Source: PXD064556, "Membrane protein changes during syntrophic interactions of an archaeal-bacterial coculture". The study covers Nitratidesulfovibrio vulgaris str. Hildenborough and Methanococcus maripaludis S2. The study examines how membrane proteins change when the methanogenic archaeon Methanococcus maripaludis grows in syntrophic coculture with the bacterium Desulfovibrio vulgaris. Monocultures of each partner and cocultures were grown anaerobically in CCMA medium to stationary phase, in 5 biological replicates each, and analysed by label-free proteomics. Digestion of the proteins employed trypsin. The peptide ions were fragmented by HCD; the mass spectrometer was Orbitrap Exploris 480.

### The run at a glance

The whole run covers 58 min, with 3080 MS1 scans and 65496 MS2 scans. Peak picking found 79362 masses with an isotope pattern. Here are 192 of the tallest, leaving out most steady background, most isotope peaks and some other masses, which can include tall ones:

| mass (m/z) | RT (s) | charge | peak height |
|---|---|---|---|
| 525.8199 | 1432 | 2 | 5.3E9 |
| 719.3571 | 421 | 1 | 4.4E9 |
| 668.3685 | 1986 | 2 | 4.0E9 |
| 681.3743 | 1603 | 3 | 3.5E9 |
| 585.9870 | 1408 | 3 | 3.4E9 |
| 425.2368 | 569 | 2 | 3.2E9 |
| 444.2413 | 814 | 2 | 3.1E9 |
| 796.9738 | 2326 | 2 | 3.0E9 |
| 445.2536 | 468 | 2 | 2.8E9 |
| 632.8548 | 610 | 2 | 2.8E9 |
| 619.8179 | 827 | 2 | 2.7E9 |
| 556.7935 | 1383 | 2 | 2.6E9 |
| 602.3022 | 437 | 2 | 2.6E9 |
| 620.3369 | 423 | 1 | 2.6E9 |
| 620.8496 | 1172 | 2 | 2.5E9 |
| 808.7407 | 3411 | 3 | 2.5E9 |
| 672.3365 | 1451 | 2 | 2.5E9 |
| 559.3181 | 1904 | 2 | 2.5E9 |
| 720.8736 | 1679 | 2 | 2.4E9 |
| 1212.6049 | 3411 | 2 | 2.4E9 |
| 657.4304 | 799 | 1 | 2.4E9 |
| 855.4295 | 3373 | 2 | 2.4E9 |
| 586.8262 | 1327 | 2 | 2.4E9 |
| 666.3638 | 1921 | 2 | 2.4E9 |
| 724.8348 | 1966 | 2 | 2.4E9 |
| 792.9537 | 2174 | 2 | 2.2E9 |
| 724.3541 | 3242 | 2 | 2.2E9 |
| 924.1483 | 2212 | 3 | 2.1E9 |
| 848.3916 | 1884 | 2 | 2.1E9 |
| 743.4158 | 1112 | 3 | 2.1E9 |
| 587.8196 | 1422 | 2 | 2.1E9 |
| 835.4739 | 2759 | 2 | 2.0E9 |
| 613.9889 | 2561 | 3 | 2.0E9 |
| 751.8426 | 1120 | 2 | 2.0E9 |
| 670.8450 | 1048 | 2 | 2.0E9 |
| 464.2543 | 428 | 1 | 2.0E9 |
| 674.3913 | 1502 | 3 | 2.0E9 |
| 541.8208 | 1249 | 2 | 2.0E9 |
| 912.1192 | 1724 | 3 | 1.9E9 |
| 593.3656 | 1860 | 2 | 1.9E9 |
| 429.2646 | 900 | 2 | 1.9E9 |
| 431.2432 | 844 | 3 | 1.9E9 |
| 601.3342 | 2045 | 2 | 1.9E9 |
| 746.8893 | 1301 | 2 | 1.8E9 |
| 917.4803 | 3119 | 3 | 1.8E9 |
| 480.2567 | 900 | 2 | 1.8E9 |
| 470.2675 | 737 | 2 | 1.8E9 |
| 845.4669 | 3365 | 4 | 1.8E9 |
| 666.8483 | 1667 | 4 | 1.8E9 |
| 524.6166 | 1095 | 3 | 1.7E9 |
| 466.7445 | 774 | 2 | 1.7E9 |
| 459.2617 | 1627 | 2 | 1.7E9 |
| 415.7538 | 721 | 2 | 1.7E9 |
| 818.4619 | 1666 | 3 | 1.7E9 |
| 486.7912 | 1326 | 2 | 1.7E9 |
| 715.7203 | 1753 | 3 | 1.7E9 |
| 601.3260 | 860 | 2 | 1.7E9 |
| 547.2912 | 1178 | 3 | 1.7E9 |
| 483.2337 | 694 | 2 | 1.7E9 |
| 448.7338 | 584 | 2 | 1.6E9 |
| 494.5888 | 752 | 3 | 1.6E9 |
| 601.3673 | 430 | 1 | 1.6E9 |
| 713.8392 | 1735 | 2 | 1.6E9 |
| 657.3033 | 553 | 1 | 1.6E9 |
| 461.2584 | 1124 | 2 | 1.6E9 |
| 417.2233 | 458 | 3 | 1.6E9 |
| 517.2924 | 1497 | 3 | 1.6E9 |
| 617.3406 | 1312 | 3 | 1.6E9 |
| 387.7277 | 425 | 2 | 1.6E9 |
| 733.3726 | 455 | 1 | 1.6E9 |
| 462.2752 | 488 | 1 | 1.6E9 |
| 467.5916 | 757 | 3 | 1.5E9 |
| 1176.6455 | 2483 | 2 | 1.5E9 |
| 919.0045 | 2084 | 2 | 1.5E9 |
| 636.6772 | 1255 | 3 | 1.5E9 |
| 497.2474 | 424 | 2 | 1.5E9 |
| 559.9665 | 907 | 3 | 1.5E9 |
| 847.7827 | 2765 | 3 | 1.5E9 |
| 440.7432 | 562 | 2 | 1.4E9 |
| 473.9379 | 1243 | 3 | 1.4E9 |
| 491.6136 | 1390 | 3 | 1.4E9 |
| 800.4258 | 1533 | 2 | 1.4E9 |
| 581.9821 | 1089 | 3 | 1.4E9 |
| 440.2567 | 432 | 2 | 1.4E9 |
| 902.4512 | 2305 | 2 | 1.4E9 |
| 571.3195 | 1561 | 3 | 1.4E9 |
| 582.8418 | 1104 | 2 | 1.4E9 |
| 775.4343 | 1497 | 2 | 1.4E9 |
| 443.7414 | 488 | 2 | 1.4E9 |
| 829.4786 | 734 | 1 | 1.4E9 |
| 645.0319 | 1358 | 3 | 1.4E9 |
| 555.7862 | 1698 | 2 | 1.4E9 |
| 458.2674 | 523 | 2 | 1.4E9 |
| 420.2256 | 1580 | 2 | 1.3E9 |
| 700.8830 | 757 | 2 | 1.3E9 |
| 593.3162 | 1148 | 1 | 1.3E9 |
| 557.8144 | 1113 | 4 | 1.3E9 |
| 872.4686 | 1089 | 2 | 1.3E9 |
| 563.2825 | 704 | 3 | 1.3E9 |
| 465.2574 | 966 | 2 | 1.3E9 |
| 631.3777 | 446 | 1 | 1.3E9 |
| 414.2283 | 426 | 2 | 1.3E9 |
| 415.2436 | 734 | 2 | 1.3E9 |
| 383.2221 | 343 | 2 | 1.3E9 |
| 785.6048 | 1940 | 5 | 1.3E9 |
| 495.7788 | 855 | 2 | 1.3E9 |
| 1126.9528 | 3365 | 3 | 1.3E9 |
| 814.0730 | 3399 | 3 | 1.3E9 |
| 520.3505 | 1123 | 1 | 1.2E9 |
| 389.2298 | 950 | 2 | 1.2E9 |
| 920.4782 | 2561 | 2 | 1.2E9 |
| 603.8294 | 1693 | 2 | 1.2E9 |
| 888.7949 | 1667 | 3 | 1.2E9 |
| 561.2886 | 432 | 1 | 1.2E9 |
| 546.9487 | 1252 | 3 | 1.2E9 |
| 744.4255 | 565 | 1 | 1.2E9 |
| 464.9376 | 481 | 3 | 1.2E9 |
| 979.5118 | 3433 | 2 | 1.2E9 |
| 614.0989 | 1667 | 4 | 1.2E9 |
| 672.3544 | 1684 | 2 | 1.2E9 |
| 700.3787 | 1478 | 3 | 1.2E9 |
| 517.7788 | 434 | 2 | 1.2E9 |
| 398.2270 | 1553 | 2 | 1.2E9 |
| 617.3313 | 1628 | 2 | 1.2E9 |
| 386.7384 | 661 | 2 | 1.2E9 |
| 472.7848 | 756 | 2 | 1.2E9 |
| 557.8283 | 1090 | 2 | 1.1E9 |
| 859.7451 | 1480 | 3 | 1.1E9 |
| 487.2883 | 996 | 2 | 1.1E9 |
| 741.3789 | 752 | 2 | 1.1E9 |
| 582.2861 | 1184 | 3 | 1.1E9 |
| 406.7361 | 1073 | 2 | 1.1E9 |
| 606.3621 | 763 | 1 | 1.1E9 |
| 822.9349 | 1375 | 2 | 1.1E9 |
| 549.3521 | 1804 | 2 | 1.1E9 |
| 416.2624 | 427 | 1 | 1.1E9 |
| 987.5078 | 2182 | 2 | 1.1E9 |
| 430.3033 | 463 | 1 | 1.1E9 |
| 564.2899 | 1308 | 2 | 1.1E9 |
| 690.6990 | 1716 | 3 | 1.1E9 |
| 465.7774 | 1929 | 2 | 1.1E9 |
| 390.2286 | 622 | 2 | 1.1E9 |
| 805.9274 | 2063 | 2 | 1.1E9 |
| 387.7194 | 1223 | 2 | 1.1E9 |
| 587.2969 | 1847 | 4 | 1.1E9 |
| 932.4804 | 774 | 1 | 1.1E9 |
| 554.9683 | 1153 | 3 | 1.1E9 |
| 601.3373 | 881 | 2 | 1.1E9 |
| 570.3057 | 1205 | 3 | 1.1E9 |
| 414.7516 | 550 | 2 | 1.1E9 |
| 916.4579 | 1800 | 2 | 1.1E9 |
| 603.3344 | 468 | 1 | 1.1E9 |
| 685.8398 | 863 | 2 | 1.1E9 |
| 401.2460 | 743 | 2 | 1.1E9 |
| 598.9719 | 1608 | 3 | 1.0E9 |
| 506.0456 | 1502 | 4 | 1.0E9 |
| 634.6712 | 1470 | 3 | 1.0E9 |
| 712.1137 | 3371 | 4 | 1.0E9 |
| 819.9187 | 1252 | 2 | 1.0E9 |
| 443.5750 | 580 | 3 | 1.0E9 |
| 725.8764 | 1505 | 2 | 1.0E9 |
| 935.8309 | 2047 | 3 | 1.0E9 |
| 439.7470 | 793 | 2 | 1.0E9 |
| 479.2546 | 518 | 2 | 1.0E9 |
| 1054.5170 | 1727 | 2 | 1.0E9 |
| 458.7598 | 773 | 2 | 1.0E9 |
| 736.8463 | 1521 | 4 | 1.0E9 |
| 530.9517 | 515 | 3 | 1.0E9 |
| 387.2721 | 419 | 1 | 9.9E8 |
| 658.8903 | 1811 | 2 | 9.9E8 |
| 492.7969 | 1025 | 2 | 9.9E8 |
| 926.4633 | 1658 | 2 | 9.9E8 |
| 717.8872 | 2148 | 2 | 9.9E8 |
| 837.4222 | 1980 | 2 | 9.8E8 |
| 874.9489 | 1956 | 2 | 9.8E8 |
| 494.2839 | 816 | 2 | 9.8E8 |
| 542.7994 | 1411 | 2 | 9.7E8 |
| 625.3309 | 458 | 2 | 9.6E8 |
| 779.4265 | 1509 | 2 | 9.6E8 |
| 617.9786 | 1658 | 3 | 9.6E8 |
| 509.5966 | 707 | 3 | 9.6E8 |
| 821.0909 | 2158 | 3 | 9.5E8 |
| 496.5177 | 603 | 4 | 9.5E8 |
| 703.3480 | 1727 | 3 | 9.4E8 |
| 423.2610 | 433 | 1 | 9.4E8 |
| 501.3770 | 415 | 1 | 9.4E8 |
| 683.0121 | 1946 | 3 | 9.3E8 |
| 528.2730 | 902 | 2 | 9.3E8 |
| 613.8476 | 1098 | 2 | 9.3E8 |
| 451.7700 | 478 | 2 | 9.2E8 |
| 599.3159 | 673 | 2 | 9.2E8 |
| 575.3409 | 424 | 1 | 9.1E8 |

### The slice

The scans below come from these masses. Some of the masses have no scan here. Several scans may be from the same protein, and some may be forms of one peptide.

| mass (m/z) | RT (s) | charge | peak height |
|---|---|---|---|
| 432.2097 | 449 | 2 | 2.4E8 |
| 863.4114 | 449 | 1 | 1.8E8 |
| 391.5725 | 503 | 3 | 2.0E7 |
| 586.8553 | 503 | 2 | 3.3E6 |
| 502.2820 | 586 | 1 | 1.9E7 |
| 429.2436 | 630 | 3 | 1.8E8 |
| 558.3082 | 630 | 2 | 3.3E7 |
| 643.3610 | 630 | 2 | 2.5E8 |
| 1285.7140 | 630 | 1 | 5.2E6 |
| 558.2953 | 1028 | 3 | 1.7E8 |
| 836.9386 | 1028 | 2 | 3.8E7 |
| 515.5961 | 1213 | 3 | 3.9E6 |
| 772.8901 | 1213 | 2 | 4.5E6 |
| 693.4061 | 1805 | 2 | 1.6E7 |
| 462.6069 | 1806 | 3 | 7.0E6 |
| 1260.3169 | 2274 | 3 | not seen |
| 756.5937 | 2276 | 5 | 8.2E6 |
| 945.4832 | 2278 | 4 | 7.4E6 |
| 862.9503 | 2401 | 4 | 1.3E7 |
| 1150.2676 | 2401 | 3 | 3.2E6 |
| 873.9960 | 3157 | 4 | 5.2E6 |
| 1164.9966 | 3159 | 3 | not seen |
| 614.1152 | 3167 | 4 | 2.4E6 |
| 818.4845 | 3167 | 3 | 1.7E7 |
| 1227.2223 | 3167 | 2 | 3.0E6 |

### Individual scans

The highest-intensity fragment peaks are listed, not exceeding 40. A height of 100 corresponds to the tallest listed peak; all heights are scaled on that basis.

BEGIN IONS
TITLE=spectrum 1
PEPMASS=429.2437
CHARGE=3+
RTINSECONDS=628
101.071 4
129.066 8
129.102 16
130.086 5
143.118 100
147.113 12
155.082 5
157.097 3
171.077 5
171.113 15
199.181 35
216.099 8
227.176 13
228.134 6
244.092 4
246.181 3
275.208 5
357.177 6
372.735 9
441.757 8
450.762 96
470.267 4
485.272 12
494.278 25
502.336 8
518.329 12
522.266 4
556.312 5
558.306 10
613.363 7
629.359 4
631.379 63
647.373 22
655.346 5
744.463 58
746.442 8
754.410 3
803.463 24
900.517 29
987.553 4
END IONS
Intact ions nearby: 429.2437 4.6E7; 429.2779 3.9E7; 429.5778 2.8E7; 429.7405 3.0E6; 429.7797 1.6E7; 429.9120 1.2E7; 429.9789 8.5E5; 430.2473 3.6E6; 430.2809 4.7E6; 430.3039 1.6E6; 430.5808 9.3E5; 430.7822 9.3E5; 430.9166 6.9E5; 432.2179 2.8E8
Explained peaks:
* 147.113 = y1 +K
* 246.181 = y2 +V
* 518.329 = y5 +SGK
* 647.373 = y6 +E
* 746.442 = y7 +V
* 803.463 = y8 +G
* 900.517 = y9 +P
* 450.762 = y9++
* 987.553 = y10 +S
* 494.278 = y10++
* 558.306 = y12++ +GA
* 171.113 = b2 +GI
* 228.134 = b3 +G
* 129.102 = y1-H2O
* 130.086 = y1-NH3
* 629.359 = y6-H2O
* 441.757 = y9-H2O++
* 485.272 = y10-H2O++
* 522.266 = b7-H2O
* 143.118 = a2
* 101.071 = int GA-CO
* 129.066 = int GA
* 155.082 = int PG
* 157.097 = int GV
* 216.099 = int GAS
Likeliest peptide: GIGASPGVESGKVK
Confidence: confident
Next best: nothing close

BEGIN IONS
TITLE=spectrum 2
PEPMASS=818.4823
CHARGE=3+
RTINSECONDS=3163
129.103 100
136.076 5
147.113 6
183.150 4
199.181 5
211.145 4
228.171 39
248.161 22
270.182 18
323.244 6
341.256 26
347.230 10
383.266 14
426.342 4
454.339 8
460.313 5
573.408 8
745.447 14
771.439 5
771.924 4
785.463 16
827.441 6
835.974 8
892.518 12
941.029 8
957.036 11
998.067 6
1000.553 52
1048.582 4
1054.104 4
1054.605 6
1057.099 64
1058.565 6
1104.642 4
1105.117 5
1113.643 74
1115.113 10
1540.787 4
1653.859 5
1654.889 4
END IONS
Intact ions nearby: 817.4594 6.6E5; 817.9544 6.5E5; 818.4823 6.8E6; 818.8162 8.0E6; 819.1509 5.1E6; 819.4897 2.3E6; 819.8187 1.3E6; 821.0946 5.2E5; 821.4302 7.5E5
Explained peaks:
* 147.113 = y1 +K
* 248.161 = y2 +T
* 347.230 = y3 +V
* 460.313 = y4 +L
* 745.447 = y7 +GDI
* 835.974 = y15++
* 892.518 = y16++ +I
* 957.036 = y17++ +E
* 1000.553 = y18++ +S
* 1057.099 = y19++ +I
* 1113.643 = y20++ +I
* 785.463 = y21+++ +K
* 228.171 = b2 +VK
* 341.256 = b3 +I
* 454.339 = b4 +I
* 941.029 = b17++
* 1054.104 = b19++ +IL
* 129.103 = y1-H2O
* 1048.582 = y19-NH3++
* 1104.642 = y20-H2O++
* 1105.117 = y20-NH3++
* 211.145 = b2-NH3
* 323.244 = b3-H2O
* 426.342 = a4
* 1054.605 = b19++ 13C
Likeliest peptide: VKIISEIEEIGRILDGDILVTK
Confidence: confident
Next best: nothing close

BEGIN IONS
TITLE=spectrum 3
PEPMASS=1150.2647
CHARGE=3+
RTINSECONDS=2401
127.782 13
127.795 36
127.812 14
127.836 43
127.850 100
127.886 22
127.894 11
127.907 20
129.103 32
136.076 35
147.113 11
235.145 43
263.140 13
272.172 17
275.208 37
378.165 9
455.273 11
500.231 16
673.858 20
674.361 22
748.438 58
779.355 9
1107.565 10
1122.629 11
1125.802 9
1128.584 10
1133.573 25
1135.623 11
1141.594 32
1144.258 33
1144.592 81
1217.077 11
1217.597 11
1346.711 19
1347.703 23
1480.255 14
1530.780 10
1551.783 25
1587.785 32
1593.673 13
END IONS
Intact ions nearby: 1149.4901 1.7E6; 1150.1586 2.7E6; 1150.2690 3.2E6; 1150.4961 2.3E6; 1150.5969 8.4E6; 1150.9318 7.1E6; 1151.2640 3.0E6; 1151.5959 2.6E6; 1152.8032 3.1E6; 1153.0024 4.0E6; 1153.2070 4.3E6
Explained peaks:
* 147.113 = y1 +K
* 275.208 = y2 +K
* 500.231 = b4
* 779.355 = b13++
* 1587.785 = b27++
* 129.103 = y1-H2O
* 1144.258 = prec-H2O+++
* 1144.592 = prec-NH3+++
* 136.076 = imm. Y
Likeliest peptide: RPMDIEWSIENGEIYMLQARPITTLTDKK
Confidence: possible
Next best: nothing close

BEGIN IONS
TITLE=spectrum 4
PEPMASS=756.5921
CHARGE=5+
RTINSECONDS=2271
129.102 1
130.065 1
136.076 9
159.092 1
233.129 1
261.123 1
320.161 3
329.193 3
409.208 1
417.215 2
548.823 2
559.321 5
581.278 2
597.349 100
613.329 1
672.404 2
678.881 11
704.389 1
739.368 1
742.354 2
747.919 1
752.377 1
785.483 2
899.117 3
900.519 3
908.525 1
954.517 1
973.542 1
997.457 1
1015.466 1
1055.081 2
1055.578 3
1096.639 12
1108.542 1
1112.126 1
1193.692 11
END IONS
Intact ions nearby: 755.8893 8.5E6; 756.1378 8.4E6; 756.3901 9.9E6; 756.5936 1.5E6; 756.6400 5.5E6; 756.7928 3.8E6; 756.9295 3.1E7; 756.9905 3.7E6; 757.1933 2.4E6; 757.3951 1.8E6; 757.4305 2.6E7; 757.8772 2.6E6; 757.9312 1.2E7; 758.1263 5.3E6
Explained peaks:
* 973.542 = y17++
* 1055.081 = y18++ +Y
* 742.354 = b6
* 1015.466 = b8 +WS
* 129.102 = y1-H2O
* 997.457 = b8-H2O
* 136.076 = imm. Y
* 159.092 = imm. W
* 1055.578 = y18++ 13C
Likeliest peptide: RPMDIEWSIENGEIYMLQARPITTLTDKKDSK
Confidence: possible
Next best: nothing close
Likely also present: GVYPPVDILPSLSR, charge 2, m/z 756.93; its peaks: b3 320.161, b4 417.215, y5 559.321, y6 672.404, y7 785.483, y8 900.519, y10 1096.639, y11 1193.692

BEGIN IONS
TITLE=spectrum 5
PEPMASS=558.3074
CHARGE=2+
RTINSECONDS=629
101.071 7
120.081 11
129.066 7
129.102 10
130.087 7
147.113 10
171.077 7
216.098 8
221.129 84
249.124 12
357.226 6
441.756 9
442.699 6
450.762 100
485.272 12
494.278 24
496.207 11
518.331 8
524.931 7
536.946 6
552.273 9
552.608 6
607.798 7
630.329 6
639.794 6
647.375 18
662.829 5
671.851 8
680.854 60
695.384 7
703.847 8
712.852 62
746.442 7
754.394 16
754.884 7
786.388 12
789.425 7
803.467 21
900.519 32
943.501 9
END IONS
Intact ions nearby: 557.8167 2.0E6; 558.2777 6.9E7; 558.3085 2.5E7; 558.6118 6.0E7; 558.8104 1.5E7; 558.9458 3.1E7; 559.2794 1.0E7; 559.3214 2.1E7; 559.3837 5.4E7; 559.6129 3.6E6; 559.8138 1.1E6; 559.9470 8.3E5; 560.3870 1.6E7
Relative to scan 1, this peptide measures about 170.11 Da lighter. The two peak together, so the shorter may have broken off the longer in the ion source. Shared peaks include that scan's y1, y5, y6, y7, y8, y9, y9++ and y10++.
Explained peaks:
* 147.113 = y1 +K
* 518.331 = y5
* 647.375 = y6 +E
* 746.442 = y7 +V
* 803.467 = y8 +G
* 900.519 = y9 +P
* 450.762 = y9++
* 494.278 = y10++ +S
* 129.066 = b2 +GA
* 216.098 = b3 +S
* 129.102 = y1-H2O
* 130.087 = y1-NH3
* 441.756 = y9-H2O++
* 485.272 = y10-H2O++
* 101.071 = a2
Likeliest peptide: GASPGVESGKVK
Confidence: confident
Next best: nothing close

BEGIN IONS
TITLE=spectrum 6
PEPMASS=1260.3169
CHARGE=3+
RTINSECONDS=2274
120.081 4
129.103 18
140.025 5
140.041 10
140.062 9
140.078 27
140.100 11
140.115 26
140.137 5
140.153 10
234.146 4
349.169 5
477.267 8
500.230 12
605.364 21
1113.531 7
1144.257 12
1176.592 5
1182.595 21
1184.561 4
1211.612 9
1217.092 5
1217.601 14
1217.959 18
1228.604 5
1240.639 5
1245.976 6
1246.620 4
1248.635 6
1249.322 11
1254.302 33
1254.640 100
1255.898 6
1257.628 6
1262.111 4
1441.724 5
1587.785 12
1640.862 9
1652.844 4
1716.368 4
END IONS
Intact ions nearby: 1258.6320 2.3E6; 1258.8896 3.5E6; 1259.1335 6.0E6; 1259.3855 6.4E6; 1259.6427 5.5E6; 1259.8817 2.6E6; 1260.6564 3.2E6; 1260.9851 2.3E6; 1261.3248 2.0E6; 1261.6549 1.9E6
Explained peaks:
* 234.146 = y2 +SK
* 349.169 = y3 +D
* 477.267 = y4 +K
* 605.364 = y5 +K
* 500.230 = b4
* 1217.092 = b20++
* 1587.785 = b27++
* 129.103 = y1-H2O
* 1254.302 = prec-H2O+++
* 1254.640 = prec-NH3+++
Likeliest peptide: RPMDIEWSIENGEIYMLQARPITTLTDKKDSK
Confidence: possible
Next best: nothing close

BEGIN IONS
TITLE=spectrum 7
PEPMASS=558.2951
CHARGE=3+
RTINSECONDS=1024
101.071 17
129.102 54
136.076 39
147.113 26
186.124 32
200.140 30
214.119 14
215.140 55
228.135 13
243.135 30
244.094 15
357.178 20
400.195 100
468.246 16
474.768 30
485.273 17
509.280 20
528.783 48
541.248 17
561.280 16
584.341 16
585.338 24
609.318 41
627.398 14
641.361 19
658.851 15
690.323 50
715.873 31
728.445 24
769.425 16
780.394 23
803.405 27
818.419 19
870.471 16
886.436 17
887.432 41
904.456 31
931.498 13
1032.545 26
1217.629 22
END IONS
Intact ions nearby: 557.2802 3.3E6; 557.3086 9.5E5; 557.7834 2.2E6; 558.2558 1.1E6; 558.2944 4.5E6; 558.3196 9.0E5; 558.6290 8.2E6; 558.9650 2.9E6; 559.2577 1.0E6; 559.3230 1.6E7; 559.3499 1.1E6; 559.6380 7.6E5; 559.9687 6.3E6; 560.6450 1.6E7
Explained peaks:
* 147.113 = y1 +K
* 561.280 = y4 +NHY
* 690.323 = y5 +E
* 803.405 = y6 +I
* 904.456 = y7 +T
* 485.273 = b4
* 584.341 = b5 +V
* 641.361 = b6 +G
* 769.425 = b7 +Q
* 870.471 = b8 +T
* 129.102 = y1-H2O
* 886.436 = y7-H2O
* 887.432 = y7-NH3
* 468.246 = b4-NH3
* 357.178 = int LEN
* 101.071 = imm. Q
* 136.076 = imm. Y
Likeliest peptide: KLENVGQTIENHYK
Confidence: confident
Next best: nothing close

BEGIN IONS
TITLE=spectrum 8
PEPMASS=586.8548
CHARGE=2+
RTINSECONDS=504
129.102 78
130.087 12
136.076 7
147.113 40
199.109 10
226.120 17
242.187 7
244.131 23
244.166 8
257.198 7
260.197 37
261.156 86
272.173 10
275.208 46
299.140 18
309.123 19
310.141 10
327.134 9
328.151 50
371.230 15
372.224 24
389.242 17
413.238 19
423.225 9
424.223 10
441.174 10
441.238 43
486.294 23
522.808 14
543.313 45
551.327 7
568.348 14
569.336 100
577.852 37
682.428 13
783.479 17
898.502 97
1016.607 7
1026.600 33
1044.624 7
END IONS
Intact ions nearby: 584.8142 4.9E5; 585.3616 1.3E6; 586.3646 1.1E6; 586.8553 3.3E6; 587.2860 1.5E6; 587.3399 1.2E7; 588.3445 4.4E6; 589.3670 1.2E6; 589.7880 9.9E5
Explained peaks:
* 147.113 = y1 +K
* 275.208 = y2 +K
* 1016.607 = y9
* 569.336 = b5
* 682.428 = b6 +L
* 783.479 = b7 +T
* 898.502 = b8 +D
* 1026.600 = b9 +K
* 129.102 = y1-H2O
* 130.087 = y1-NH3
* 257.198 = y2-H2O
* 372.224 = y3-H2O
* 551.327 = b5-H2O
* 441.238 = b8-NH3++
* 577.852 = prec-H2O++
* 244.131 = int DK
* 413.238 = int PITT
Likeliest peptide: RPITTLTDKK
Confidence: confident
Next best: nothing close

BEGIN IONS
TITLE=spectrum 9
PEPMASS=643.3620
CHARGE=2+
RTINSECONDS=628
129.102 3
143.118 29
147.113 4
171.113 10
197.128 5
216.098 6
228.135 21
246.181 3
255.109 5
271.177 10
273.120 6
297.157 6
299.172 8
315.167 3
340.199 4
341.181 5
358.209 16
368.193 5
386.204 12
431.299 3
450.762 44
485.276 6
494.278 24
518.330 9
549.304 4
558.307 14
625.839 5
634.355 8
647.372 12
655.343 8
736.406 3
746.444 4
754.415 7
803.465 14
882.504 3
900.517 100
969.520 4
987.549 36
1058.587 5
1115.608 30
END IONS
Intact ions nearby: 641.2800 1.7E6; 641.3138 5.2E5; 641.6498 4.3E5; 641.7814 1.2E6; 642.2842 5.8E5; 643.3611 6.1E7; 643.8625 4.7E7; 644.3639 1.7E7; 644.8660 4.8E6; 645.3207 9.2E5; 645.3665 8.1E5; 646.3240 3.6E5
The same neutral mass as scan 1, in a different charge state and at about the same time. Recurring here: scan 1's y6, y7, y8, y9, y9++, y10, y10++ and y12++.
Explained peaks:
* 147.113 = y1 +K
* 246.181 = y2 +V
* 431.299 = y4 +GK
* 518.330 = y5 +S
* 647.372 = y6 +E
* 746.444 = y7 +V
* 803.465 = y8 +G
* 900.517 = y9 +P
* 450.762 = y9++
* 987.549 = y10 +S
* 494.278 = y10++
* 1058.587 = y11 +A
* 1115.608 = y12 +G
* 558.307 = y12++
* 171.113 = b2 +GI
* 228.135 = b3 +G
* 299.172 = b4 +A
* 386.204 = b5 +S
* 129.102 = y1-H2O
* 882.504 = y9-H2O
* 485.276 = y10-H2O++
* 549.304 = y12-H2O++
* 368.193 = b5-H2O
* 143.118 = a2
* 271.177 = a4
* 358.209 = a5
* 634.355 = prec-H2O++
* 216.098 = int GAS
* 341.181 = int SPGV
Likeliest peptide: GIGASPGVESGKVK
Confidence: confident
Next best: nothing close

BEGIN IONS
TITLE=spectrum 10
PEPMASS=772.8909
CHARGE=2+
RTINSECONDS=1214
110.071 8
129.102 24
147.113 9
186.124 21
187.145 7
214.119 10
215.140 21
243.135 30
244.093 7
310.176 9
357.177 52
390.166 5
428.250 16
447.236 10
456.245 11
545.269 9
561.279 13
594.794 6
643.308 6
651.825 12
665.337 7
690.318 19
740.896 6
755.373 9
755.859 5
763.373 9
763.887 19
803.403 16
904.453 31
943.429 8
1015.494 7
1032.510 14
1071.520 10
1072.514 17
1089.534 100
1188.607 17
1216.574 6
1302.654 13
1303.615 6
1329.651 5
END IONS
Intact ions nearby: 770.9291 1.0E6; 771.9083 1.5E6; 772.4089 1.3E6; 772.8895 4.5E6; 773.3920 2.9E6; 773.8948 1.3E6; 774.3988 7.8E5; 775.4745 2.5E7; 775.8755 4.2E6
Relative to scan 7, this peptide measures about 128.10 Da lighter. The peaks in common include scan 7's y1, y4, y5, y6 and y7. Shifted by that mass: scan 7's b4 to 357.177 (b3 here), b5 to 456.245 (b4 here).
Explained peaks:
* 147.113 = y1 +K
* 310.176 = y2 +Y
* 447.236 = y3 +H
* 561.279 = y4 +N
* 690.318 = y5 +E
* 803.403 = y6 +I
* 904.453 = y7 +T
* 1032.510 = y8 +Q
* 1089.534 = y9 +G
* 545.269 = y9++
* 1188.607 = y10 +V
* 1302.654 = y11 +N
* 651.825 = y11++
* 243.135 = b2 +LE
* 357.177 = b3 +N
* 456.245 = b4 +V
* 129.102 = y1-H2O
* 1015.494 = y8-NH3
* 1071.520 = y9-H2O
* 1072.514 = y9-NH3
* 643.308 = y11-NH3++
* 215.140 = a2
* 428.250 = a4
* 763.887 = prec-H2O++
* 186.124 = int NV-CO
* 214.119 = int NV
* 244.093 = int EN
* 110.071 = imm. H
Likeliest peptide: LENVGQTIENHYK
Confidence: confident
Next best: nothing close

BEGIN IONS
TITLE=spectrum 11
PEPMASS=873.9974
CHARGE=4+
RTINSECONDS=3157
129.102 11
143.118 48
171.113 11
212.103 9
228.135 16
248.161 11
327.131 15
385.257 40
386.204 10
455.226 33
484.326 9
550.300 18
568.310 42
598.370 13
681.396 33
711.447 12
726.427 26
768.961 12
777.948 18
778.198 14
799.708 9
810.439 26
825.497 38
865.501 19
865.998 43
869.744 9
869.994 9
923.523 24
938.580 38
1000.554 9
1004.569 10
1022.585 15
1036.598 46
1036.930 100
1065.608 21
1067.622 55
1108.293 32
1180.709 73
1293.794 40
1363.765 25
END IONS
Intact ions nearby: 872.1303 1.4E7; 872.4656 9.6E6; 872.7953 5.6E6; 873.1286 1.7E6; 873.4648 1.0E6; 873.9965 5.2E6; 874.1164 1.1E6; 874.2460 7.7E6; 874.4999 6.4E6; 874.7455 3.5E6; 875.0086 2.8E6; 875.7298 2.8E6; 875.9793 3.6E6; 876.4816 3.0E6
Compared with scan 9, this peptide measures about 2207.25 Da heavier. Recurring here: scan 9's b2, b3 and b5.
Explained peaks:
* 248.161 = y2 +TK
* 1000.554 = y18++
* 1036.598 = y29+++
* 1065.608 = y30+++ +S
* 1108.293 = y32+++ +GA
* 171.113 = b2 +GI
* 228.135 = b3 +G
* 386.204 = b5 +AS
* 129.102 = y1-H2O
* 1363.765 = b15-NH3
* 143.118 = a2
* 869.744 = prec-NH3++++
* 869.994 = prec-NH3++++ 13C
* 1036.930 = y29+++ 13C
Likeliest peptide: GIGASPGVESGKVKIISEIEEIGRILDGDILVTK
Confidence: possible
Next best: nothing close

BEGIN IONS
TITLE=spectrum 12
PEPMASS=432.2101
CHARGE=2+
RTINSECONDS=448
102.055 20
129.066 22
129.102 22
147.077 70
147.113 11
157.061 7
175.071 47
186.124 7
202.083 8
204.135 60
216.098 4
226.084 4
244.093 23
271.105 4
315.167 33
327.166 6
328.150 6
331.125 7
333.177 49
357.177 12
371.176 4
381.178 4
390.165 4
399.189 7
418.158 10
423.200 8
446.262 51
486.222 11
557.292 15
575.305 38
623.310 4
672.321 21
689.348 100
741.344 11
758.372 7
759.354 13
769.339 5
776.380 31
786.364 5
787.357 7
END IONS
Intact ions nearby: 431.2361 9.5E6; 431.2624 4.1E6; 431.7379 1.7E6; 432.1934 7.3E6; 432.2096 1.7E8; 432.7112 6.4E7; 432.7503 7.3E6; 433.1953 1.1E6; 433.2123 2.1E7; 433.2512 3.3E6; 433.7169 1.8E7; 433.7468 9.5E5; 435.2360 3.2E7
Explained peaks:
* 147.113 = y1 +K
* 204.135 = y2 +G
* 333.177 = y3 +E
* 446.262 = y4 +I
* 575.305 = y5 +E
* 689.348 = y6 +N
* 776.380 = y7 +S
* 175.071 = b2 +SS
* 418.158 = b4 +NE
* 129.102 = y1-H2O
* 186.124 = y2-H2O
* 315.167 = y3-H2O
* 557.292 = y5-H2O
* 672.321 = y6-NH3
* 758.372 = y7-H2O
* 759.354 = y7-NH3
* 157.061 = b2-H2O
* 271.105 = b3-H2O
* 147.077 = a2
* 390.165 = a4
* 423.200 = prec-H2O++
* 202.083 = int SN
* 216.098 = int NE-CO
* 226.084 = int NE-H2O
* 244.093 = int NE
* 331.125 = int SNE
* 357.177 = int NEI
* 486.222 = int NEIE
* 102.055 = imm. E
Likeliest peptide: SSNEIEGK
Confidence: confident
Next best: nothing close

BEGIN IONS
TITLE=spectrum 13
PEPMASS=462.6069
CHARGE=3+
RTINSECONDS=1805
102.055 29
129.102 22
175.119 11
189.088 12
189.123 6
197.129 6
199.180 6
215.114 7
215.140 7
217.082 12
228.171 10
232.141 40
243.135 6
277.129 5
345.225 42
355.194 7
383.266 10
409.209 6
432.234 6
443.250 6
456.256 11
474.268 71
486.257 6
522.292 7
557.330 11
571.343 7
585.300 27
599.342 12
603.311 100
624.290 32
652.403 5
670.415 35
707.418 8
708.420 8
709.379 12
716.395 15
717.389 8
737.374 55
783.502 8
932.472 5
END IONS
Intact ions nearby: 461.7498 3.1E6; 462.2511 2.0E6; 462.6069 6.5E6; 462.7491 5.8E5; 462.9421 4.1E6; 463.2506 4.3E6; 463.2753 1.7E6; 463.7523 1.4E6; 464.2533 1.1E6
Explained peaks:
* 175.119 = y1 +R
* 232.141 = y2 +G
* 345.225 = y3 +I
* 474.268 = y4 +E
* 603.311 = y5 +E
* 716.395 = y6 +I
* 932.472 = y8 +SE
* 228.171 = b2 +VK
* 670.415 = b6
* 783.502 = b7 +I
* 215.114 = y2-NH3
* 456.256 = y4-H2O
* 585.300 = y5-H2O
* 652.403 = b6-H2O
* 189.088 = int SE-CO
* 215.140 = int EI-CO
* 217.082 = int SE
* 243.135 = int EI
* 443.250 = int IISE
* 102.055 = imm. E
Likeliest peptide: VKIISEIEEIGR
Confidence: confident
Next best: nothing close

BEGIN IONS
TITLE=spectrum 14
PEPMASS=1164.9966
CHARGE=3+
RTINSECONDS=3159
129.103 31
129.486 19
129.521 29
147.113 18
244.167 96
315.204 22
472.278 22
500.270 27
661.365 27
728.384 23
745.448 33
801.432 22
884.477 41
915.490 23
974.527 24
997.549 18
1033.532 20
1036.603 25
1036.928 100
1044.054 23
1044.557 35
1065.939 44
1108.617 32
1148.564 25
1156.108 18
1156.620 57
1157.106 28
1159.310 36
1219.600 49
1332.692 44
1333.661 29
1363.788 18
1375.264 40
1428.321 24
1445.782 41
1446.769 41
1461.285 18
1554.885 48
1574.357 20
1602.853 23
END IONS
Explained peaks:
* 147.113 = y1 +K
* 745.448 = y7
* 129.103 = y1-H2O
* 1159.310 = prec-NH3+++
Likeliest peptide: GIGASPGVESGKVKIISEIEEIGRILDGDILVTK
Confidence: possible
Next best: nothing close

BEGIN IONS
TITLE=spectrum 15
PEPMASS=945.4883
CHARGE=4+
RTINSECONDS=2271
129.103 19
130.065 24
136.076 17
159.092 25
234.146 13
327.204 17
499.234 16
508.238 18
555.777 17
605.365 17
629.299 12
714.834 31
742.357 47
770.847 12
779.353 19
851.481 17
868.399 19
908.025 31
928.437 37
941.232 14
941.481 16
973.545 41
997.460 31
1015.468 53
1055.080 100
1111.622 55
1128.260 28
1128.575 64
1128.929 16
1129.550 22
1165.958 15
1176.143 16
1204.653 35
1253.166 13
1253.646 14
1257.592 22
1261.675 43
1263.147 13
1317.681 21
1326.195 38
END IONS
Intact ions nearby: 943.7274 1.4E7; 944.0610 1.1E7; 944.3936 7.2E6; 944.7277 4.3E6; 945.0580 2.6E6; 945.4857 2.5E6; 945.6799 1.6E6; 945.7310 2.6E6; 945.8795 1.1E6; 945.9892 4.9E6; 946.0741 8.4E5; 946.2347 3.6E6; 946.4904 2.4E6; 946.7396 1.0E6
Explained peaks:
* 234.146 = y2 +SK
* 605.365 = y5 +KKD
* 851.481 = y15++
* 908.025 = y16++ +L
* 973.545 = y17++ +M
* 1055.080 = y18++ +Y
* 1111.622 = y19++ +I
* 1176.143 = y20++ +E
* 1204.653 = y21++ +G
* 1261.675 = y22++ +N
* 1326.195 = y23++ +E
* 742.357 = b6
* 928.437 = b7 +W
* 1015.468 = b8 +S
* 508.238 = b8++
* 1257.592 = b10 +IE
* 629.299 = b10++
* 714.834 = b12++ +NG
* 779.353 = b13++ +E
* 129.103 = y1-H2O
* 1253.166 = y22-NH3++
* 1317.681 = y23-NH3++
* 997.460 = b8-H2O
* 499.234 = b8-H2O++
* 555.777 = b9-H2O++
* 770.847 = b13-NH3++
* 941.232 = prec-NH3++++
* 136.076 = imm. Y
* 159.092 = imm. W
* 941.481 = prec-NH3++++ 13C
Likeliest peptide: RPMDIEWSIENGEIYMLQARPITTLTDKKDSK
Confidence: probable
Next best: nothing close

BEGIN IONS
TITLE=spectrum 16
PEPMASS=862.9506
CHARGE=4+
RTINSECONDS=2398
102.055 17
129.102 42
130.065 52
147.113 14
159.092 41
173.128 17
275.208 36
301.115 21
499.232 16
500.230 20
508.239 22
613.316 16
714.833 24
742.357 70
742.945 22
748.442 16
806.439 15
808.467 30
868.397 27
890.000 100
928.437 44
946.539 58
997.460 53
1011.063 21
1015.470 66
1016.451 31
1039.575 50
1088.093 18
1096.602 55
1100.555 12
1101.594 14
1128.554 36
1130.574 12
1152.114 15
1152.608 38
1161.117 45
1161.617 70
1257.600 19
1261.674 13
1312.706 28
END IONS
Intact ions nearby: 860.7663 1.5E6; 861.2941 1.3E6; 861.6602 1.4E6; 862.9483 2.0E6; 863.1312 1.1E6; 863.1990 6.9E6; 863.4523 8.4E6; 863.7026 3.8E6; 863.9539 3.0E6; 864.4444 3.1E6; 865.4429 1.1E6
Compared with scan 15, the neutral mass is about 330.15 Da lighter. Shared peaks include scan 15's b6, b7, b8, b8++, b10 and b12++. Shifted by that mass, divided by the ion's charge: scan 15's y5 to 275.208 (y2 here), y16++ to 742.945 (y13++ here), y17++ to 808.467 (y14++ here), y18++ to 890.000 (y15++ here), y19++ to 946.539 (y16++ here).
Explained peaks:
* 147.113 = y1 +K
* 275.208 = y2 +K
* 742.945 = y13++
* 808.467 = y14++ +M
* 890.000 = y15++ +Y
* 946.539 = y16++ +I
* 1011.063 = y17++ +E
* 1039.575 = y18++ +G
* 1096.602 = y19++ +N
* 1161.117 = y20++ +E
* 500.230 = b4
* 613.316 = b5 +I
* 742.357 = b6 +E
* 928.437 = b7 +W
* 1015.470 = b8 +S
* 508.239 = b8++
* 1128.554 = b9 +I
* 1257.600 = b10 +E
* 714.833 = b12++ +NG
* 129.102 = y1-H2O
* 1152.114 = y20-H2O++
* 1152.608 = y20-NH3++
* 997.460 = b8-H2O
* 499.232 = b8-H2O++
* 1100.555 = a9
* 301.115 = int ENG
* 102.055 = imm. E
* 159.092 = imm. W
* 1161.617 = y20++ 13C
Likeliest peptide: RPMDIEWSIENGEIYMLQARPITTLTDKK
Confidence: confident
Next best: nothing close

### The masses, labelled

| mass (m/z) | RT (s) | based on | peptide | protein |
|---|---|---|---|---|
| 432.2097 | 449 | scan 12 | SSNEIEGK | ppsA |
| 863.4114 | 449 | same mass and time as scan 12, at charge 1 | SSNEIEGK | ppsA |
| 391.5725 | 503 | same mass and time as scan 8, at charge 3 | RPITTLTDKK | ppsA |
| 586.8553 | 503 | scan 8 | RPITTLTDKK | ppsA |
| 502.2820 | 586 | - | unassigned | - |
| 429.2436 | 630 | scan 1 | GIGASPGVESGKVK | ppsA |
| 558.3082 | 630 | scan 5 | GASPGVESGKVK | ppsA |
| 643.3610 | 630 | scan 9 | GIGASPGVESGKVK | ppsA |
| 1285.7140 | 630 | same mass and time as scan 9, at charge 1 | GIGASPGVESGKVK | ppsA |
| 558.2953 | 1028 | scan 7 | KLENVGQTIENHYK | ppsA |
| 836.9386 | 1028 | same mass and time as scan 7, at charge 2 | KLENVGQTIENHYK | ppsA |
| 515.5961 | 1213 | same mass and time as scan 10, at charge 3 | LENVGQTIENHYK | ppsA |
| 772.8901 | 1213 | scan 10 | LENVGQTIENHYK | ppsA |
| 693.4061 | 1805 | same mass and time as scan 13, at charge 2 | VKIISEIEEIGR | ppsA |
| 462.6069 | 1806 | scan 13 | VKIISEIEEIGR | ppsA |
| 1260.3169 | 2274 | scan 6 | RPMDIEWSIENGEIYMLQARPITTLTDKKDSK (uncertain) | ppsA, if the peptide is right |
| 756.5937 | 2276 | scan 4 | RPMDIEWSIENGEIYMLQARPITTLTDKKDSK (uncertain) | ppsA, if the peptide is right |
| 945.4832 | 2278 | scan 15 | RPMDIEWSIENGEIYMLQARPITTLTDKKDSK | ppsA |
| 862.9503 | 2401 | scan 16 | RPMDIEWSIENGEIYMLQARPITTLTDKK | ppsA |
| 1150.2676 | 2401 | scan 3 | RPMDIEWSIENGEIYMLQARPITTLTDKK (uncertain) | ppsA, if the peptide is right |
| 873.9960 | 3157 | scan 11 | GIGASPGVESGKVKIISEIEEIGRILDGDILVTK (uncertain) | ppsA, if the peptide is right |
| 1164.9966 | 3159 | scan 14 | GIGASPGVESGKVKIISEIEEIGRILDGDILVTK (uncertain) | ppsA, if the peptide is right |
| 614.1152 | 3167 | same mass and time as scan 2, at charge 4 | VKIISEIEEIGRILDGDILVTK | ppsA |
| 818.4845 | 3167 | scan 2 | VKIISEIEEIGRILDGDILVTK | ppsA |
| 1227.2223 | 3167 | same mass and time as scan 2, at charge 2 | VKIISEIEEIGRILDGDILVTK | ppsA |

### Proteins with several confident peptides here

- Scans 1, 2, 5, 7, 8, 9, 10, 12, 13, 15 and 16: 10 peptides of Phosphoenolpyruvate synthase (ppsA, Q6LY97). These scans cover residues 282-335 and 340-373 of its 758 residues. Scans 3, 4, 6, 11 and 14 may belong here too.